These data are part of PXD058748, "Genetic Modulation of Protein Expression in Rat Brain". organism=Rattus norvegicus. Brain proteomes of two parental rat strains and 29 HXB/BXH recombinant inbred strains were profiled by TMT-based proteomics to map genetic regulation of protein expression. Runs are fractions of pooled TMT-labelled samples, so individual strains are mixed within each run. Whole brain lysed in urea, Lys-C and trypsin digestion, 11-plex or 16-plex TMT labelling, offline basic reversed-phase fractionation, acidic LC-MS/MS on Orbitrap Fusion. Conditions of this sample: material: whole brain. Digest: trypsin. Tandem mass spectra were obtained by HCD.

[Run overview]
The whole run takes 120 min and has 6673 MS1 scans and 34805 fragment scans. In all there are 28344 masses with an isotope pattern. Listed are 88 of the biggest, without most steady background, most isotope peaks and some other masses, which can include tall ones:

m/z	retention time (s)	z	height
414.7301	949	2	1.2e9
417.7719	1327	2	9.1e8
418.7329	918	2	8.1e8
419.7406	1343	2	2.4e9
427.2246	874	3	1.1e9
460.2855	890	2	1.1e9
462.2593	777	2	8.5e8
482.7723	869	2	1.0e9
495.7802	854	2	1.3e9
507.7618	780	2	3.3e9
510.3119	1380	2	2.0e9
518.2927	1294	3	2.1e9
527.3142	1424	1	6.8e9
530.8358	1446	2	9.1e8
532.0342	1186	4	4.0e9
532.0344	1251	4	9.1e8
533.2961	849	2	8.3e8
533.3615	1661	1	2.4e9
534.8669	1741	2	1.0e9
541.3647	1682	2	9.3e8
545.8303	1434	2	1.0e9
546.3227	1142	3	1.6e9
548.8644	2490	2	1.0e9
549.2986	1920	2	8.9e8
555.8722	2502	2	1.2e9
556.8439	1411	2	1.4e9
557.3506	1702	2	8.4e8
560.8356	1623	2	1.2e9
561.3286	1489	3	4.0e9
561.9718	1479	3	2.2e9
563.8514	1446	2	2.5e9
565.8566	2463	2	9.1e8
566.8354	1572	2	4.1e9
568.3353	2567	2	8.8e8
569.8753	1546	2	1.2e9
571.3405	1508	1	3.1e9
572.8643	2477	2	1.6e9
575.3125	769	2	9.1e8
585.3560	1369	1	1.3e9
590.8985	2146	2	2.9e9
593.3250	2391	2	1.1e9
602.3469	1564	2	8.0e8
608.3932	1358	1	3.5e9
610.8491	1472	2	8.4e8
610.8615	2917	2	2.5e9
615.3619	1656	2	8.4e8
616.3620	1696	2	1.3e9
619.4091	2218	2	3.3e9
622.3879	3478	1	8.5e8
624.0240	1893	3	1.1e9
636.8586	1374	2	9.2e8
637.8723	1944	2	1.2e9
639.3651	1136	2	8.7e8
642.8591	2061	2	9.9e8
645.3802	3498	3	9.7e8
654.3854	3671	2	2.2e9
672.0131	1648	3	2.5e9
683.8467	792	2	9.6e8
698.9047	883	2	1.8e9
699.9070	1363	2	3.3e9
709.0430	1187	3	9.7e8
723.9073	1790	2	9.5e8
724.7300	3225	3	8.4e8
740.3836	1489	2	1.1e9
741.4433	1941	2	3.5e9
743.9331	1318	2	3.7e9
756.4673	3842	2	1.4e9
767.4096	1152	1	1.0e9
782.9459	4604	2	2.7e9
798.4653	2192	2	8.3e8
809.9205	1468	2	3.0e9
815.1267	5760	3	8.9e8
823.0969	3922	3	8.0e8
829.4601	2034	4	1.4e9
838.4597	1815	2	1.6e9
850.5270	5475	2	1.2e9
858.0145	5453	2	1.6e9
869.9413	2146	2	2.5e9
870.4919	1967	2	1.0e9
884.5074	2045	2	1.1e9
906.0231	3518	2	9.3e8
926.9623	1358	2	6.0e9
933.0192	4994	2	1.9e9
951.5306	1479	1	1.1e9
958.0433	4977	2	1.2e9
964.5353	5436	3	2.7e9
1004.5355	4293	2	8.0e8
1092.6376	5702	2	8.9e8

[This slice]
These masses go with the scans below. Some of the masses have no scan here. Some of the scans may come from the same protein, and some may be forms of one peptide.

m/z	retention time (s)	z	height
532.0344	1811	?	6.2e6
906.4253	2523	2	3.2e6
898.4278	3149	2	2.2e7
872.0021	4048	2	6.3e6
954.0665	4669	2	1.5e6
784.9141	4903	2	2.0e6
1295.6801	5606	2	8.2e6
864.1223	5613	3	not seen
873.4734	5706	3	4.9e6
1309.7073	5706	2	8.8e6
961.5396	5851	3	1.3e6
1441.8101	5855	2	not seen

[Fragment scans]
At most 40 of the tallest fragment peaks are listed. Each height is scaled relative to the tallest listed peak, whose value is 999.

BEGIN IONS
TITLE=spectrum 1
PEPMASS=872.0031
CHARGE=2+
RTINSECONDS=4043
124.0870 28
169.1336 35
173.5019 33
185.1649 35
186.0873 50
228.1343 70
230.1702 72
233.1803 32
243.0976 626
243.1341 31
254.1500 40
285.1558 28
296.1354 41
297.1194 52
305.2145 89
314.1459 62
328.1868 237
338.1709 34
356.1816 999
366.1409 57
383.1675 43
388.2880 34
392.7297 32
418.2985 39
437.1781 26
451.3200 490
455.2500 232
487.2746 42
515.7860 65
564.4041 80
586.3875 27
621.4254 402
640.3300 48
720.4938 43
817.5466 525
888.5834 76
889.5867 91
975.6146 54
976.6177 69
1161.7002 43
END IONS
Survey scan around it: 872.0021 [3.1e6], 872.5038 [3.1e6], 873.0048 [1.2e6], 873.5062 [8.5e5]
Annotation: 451.3200: y1, 564.4041: y2, 621.4254: y3, 720.4938: y4, 817.5466: y5, 888.5834: y6, 975.6146: y7, 243.0976: b2, 356.1816: b3, 455.2500: b4, 640.3300: b6, 338.1709: b3-H2O, 328.1868: a3, 186.0873: int(QG), 228.1343: int(VQ), 243.1341: int(EL), 254.1500: int(PVG), 285.1558: int(VQG), 314.1459: int(QGQ), 305.2145: cleaved tag
ID: [Acetyl]-AELVQGQSAPVGLK[TMTpro] [secure, 99%]

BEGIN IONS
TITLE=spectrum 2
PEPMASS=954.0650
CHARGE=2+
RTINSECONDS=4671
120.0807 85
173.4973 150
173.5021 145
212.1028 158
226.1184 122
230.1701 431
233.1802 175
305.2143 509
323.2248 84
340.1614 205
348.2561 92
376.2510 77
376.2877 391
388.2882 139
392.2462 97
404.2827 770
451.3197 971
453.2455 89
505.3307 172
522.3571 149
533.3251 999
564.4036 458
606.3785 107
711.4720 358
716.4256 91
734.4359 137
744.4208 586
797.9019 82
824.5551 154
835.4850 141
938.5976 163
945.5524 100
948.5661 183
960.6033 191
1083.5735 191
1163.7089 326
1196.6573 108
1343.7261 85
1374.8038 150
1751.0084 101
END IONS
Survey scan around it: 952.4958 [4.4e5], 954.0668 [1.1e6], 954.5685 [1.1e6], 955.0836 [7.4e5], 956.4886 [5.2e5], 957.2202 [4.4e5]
Annotation: 451.3197: y1, 564.4036: y2, 711.4720: y3, 824.5551: y4, 938.5976: y5, 1163.7089: y7, 1374.8038: y9, 404.2827: b1, 533.3251: b2, 744.4208: b4, 1083.5735: b7, 1196.6573: b8, 1343.7261: b9, 376.2877: a1, 505.3307: a2, 716.4256: a4, 945.5524: p-NH3++, 212.1028: int(PN), 226.1184: int(PQ), 340.1614: int(NPQ), 453.2455: int(PQNL), 120.0807: immonium F, 305.2143: cleaved tag
ID: [TMTpro]-VEPNPQNLFLK[TMTpro] [secure, 99%]

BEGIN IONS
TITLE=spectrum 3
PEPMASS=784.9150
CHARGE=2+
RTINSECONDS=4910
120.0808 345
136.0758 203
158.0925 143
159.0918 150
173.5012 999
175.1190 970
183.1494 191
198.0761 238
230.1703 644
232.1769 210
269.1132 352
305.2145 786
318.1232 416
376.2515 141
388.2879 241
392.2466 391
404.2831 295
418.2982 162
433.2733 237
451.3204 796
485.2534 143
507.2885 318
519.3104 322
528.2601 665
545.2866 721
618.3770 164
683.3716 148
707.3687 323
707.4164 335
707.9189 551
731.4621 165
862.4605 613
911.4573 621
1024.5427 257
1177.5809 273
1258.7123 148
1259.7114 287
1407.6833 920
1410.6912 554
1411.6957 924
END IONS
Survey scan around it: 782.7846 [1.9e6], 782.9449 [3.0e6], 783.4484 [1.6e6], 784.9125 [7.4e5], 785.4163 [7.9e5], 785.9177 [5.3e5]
Annotation: 175.1190: y1, 545.2866: y4, 862.4605: y7, 1177.5809: y9, 392.2466: b1, 707.3687: b3, 911.4573: b5, 1024.5427: b6, 158.0925: y1-NH3, 318.1232: y2-NH3, 528.2601: y4-NH3, 120.0808: immonium F, 159.0918: immonium W, 305.2145: cleaved tag
ID: [TMTpro]-SWEFGIPLC[Carbamidomethyl]R [secure, 99%]

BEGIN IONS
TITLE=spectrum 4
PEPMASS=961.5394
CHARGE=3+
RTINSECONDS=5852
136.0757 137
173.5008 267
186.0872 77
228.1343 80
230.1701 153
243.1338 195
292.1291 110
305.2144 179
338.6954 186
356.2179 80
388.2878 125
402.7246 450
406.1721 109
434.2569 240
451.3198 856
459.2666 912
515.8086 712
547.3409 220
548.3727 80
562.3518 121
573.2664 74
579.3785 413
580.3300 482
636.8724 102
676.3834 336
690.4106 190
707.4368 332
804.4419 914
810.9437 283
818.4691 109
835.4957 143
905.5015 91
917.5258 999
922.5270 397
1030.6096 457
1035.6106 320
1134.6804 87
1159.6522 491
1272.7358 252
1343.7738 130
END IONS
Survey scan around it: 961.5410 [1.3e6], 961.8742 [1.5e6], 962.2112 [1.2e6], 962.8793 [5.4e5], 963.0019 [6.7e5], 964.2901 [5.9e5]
Annotation: 451.3198: y1, 579.3785: y2, 707.4368: y3, 835.4957: y4, 922.5270: y5, 1035.6106: y6, 1134.6804: y7, 434.2569: b1, 547.3409: b2, 676.3834: b3, 804.4419: b4, 917.5258: b5, 1030.6096: b6, 1159.6522: b7, 1272.7358: b8, 1343.7738: b9, 562.3518: y2-NH3, 690.4106: y3-NH3, 818.4691: y4-NH3, 905.5015: y5-NH3, 186.0872: int(AN), 228.1343: int(QV), 243.1338: int(IE), 292.1291: int(YQ), 356.2179: int(LIE), 406.1721: int(NYQ), 136.0757: immonium Y, 305.2144: cleaved tag
ID: [TMTpro]-EIEQLIELANYQVLSQQQK[TMTpro] [secure, 99%]

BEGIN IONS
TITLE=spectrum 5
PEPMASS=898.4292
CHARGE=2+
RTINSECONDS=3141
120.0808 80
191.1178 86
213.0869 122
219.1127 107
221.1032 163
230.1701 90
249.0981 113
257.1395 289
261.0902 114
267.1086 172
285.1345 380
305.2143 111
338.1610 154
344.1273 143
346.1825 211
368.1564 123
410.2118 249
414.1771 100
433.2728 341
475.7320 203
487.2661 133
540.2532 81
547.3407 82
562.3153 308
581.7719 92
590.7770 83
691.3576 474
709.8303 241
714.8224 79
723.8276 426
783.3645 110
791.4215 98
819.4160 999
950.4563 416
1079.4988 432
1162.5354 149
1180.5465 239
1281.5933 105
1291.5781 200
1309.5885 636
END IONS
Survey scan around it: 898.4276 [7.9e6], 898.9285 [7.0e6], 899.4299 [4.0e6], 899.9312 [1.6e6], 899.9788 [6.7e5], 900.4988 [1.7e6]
Annotation: 487.2661: y4, 433.2728: b1, 562.3153: b2, 691.3576: b3, 819.4160: b4, 950.4563: b5, 1079.4988: b6, 1180.5465: b7, 1309.5885: b8, 723.8276: b9++, 1162.5354: b7-H2O, 1291.5781: b8-H2O, 714.8224: b9-H2O++, 791.4215: a4, 1281.5933: a8, 191.1178: int(FA-CO), 219.1127: int(FA), 249.0981: int(EH-H2O), 257.1395: int(HF-CO), 261.0902: int(ME), 267.1086: int(EH), 285.1345: int(HF), 368.1564: int(TEH), 414.1771: int(EHF), 120.0808: immonium F, 305.2143: cleaved tag
ID: [TMTpro]-QEEQMETEHFAL [secure, 99%]

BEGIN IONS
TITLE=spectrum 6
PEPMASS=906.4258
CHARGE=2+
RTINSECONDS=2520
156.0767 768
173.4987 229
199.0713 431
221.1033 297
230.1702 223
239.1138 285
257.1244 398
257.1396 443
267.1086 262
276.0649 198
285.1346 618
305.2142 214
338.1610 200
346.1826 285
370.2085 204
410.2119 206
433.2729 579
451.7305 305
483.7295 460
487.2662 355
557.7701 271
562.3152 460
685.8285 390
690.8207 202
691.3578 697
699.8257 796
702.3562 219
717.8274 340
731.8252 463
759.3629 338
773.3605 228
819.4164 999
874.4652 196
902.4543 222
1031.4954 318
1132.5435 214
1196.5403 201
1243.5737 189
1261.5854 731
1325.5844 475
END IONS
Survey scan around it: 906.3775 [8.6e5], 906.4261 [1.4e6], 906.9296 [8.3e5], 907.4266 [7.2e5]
Against scan 5, this peptide measures about 15.99 Da heavier. Shared peaks include scan 5's b1, b2, b3, b4 and y4. Shifted by that mass, divided by the ion's charge: scan 5's b7 to 1196.5403, b8 to 1325.5844, b9++ to 731.8252.
Annotation: 487.2662: y4, 433.2729: b1, 562.3152: b2, 691.3578: b3, 819.4164: b4, 1196.5403: b7, 1325.5844: b8, 731.8252: b9++, 902.4543: b5-CH4SO, 1031.4954: b6-CH4SO, 1132.5435: b7-CH4SO, 1261.5854: b8-CH4SO, 305.2142: cleaved tag
ID: [TMTpro]-QEEQM[Oxidation]ETEHFAL [secure, 99%]

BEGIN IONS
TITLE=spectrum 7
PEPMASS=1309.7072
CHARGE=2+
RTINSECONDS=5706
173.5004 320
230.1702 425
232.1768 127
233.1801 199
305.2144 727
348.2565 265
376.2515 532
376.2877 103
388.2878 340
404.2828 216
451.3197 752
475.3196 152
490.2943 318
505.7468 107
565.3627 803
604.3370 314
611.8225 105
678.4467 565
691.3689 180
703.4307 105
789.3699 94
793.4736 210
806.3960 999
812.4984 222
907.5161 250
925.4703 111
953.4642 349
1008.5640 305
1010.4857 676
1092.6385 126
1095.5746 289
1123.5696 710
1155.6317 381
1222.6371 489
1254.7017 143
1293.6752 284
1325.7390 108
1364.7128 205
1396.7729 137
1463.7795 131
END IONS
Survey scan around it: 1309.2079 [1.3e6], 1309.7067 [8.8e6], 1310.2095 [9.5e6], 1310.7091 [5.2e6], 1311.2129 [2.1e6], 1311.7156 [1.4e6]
Annotation: 451.3197: y1, 565.3627: y2, 678.4467: y3, 793.4736: y4, 907.5161: y5, 1008.5640: y6, 1155.6317: y7, 1254.7017: y8, 1325.7390: y9, 1396.7729: y10, 376.2515: b1, 490.2943: b2, 604.3370: b3, 691.3689: b4, 806.3960: b5, 953.4642: b6, 1010.4857: b7, 1123.5696: b8, 1222.6371: b9, 1293.6752: b10, 1364.7128: b11, 1463.7795: b12, 789.3699: b5-NH3, 348.2565: a1, 925.4703: a6, 1095.5746: a8, 305.2144: cleaved tag
ID: [TMTpro]-ANNSDFGLVAAVFTNDINK[TMTpro] [secure, 99%]

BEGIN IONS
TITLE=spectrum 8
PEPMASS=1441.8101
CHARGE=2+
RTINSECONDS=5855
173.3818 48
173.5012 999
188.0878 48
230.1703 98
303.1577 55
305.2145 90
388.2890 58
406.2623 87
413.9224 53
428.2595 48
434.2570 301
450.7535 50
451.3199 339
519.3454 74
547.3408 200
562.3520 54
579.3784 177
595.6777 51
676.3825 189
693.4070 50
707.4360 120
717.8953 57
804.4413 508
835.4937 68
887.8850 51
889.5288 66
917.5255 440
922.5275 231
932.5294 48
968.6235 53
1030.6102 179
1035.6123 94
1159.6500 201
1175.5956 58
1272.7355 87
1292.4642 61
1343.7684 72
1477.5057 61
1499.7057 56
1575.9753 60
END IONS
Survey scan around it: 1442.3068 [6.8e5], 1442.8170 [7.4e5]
The same neutral mass as scan 4, in a different charge state and at about the same time. Recurring here: that scan's b8, b9, y1, y2, y3, y4, y5 and y6.
Annotation: 451.3199: y1, 579.3784: y2, 707.4360: y3, 835.4937: y4, 922.5275: y5, 1035.6123: y6, 434.2570: b1, 547.3408: b2, 676.3825: b3, 804.4413: b4, 917.5255: b5, 1030.6102: b6, 1159.6500: b7, 1272.7355: b8, 1343.7684: b9, 562.3520: y2-NH3, 406.2623: a1, 519.3454: a2, 889.5288: a5, 305.2145: cleaved tag
ID: [TMTpro]-EIEQLIELANYQVLSQQQK[TMTpro] [secure, 99%]

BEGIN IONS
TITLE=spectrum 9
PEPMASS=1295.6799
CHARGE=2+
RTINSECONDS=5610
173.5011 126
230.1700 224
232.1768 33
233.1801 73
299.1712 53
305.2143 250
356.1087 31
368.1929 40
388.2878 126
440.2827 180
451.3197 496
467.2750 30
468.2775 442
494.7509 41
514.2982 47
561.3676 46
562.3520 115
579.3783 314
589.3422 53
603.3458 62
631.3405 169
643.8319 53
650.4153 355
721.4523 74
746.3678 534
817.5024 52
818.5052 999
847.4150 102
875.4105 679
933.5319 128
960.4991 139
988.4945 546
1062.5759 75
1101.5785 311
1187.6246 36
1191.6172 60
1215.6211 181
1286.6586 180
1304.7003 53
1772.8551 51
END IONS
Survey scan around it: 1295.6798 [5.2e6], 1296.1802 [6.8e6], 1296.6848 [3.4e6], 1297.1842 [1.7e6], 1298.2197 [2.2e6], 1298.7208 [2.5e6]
Annotation: 451.3197: y1, 579.3783: y2, 650.4153: y3, 721.4523: y4, 818.5052: y5, 933.5319: y6, 1062.5759: y7, 1191.6172: y8, 1304.7003: y9, 468.2775: b1, 631.3405: b2, 746.3678: b3, 875.4105: b4, 988.4945: b5, 1101.5785: b6, 1215.6211: b7, 1286.6586: b8, 1772.8551: b12, 561.3676: y2-H2O, 562.3520: y2-NH3, 440.2827: a1, 603.3458: a2, 847.4150: a4, 960.4991: a5, 1187.6246: a7, 299.1712: int(INA), 368.1929: int(PAAQ), 305.2143: cleaved tag
ID: [TMTpro]-YYDEIINALEEDPAAQK[TMTpro] [secure, 99%]

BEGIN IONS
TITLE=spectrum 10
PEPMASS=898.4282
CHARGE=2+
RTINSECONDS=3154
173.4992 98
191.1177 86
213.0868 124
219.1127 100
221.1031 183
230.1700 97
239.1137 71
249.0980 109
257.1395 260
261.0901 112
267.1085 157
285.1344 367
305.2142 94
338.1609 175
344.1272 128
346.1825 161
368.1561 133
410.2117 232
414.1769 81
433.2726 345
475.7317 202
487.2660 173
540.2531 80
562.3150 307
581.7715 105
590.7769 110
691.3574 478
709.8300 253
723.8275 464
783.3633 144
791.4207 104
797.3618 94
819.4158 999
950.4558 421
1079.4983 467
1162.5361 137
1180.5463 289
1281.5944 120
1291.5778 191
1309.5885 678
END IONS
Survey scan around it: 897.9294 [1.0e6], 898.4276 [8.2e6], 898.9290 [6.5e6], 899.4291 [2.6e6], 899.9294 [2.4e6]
Same precursor as scan 5 and at about the same time. Recurring here: that scan's b3, b4, b5, b6, b7, b8, b9++ and y4.
Annotation: 487.2660: y4, 433.2726: b1, 562.3150: b2, 691.3574: b3, 819.4158: b4, 950.4558: b5, 1079.4983: b6, 1180.5463: b7, 1309.5885: b8, 723.8275: b9++, 797.3618: b10++, 1162.5361: b7-H2O, 1291.5778: b8-H2O, 791.4207: a4, 1281.5944: a8, 191.1177: int(FA-CO), 219.1127: int(FA), 239.1137: int(EH-CO), 249.0980: int(EH-H2O), 257.1395: int(HF-CO), 261.0901: int(ME), 267.1085: int(EH), 285.1344: int(HF), 368.1561: int(TEH), 414.1769: int(EHF), 305.2142: cleaved tag
ID: [TMTpro]-QEEQMETEHFAL [secure, 99%]

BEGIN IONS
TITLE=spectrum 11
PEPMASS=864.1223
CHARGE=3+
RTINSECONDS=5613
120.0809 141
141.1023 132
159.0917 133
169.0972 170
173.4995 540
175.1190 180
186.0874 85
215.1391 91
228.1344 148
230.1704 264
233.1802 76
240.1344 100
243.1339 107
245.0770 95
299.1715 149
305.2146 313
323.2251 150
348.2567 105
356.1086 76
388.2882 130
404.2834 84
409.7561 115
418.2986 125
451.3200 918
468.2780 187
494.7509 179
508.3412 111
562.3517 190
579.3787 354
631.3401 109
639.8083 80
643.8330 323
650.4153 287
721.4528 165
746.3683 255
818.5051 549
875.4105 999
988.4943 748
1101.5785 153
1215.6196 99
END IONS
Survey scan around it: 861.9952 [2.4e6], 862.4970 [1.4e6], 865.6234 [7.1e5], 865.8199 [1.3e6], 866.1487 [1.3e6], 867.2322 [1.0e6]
Same neutral mass as scan 9, in a different charge state and at about the same time. Recurring here: scan 9's b5, b6, b7, y1, y2, y3, y4 and y5.
Annotation: 451.3200: y1, 579.3787: y2, 650.4153: y3, 721.4528: y4, 818.5051: y5, 409.7561: y5++, 468.2780: b1, 631.3401: b2, 746.3683: b3, 875.4105: b4, 988.4943: b5, 1101.5785: b6, 1215.6196: b7, 562.3517: y2-NH3, 141.1023: int(PA-CO), 169.0972: int(PA), 186.0874: int(NA), 215.1391: int(EI-CO), 228.1344: int(IN), 240.1344: int(PAA), 243.1339: int(EI), 245.0770: int(DE), 299.1715: int(INA), 305.2146: cleaved tag
ID: [TMTpro]-YYDEIINALEEDPAAQK[TMTpro] [secure, 99%]

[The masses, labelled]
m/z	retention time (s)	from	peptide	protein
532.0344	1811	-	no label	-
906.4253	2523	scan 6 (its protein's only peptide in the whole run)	[TMTpro]-QEEQM[Oxidation]ETEHFAL	a variant or close relative of Psip1 (rests on one peptide)
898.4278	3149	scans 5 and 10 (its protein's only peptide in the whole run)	[TMTpro]-QEEQMETEHFAL	a variant or close relative of Psip1 (rests on one peptide)
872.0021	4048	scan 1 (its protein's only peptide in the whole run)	[Acetyl]-AELVQGQSAPVGLK[TMTpro]	Fubp3 (rests on one peptide)
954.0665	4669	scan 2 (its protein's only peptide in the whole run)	[TMTpro]-VEPNPQNLFLK[TMTpro]	Sh3pxd2b (rests on one peptide)
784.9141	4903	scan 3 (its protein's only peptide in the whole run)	[TMTpro]-SWEFGIPLC[Carbamidomethyl]R	Dock3 (rests on one peptide)
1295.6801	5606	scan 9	[TMTpro]-YYDEIINALEEDPAAQK[TMTpro]	Plxnb2
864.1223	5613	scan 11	[TMTpro]-YYDEIINALEEDPAAQK[TMTpro]	Plxnb2
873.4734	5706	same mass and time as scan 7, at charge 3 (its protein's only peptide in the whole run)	[TMTpro]-ANNSDFGLVAAVFTNDINK[TMTpro]	Aldh1a2 (rests on one peptide)
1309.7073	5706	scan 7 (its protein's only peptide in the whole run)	[TMTpro]-ANNSDFGLVAAVFTNDINK[TMTpro]	Aldh1a2 (rests on one peptide)
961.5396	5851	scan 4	[TMTpro]-EIEQLIELANYQVLSQQQK[TMTpro]	Slc8a1
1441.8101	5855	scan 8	[TMTpro]-EIEQLIELANYQVLSQQQK[TMTpro]	Slc8a1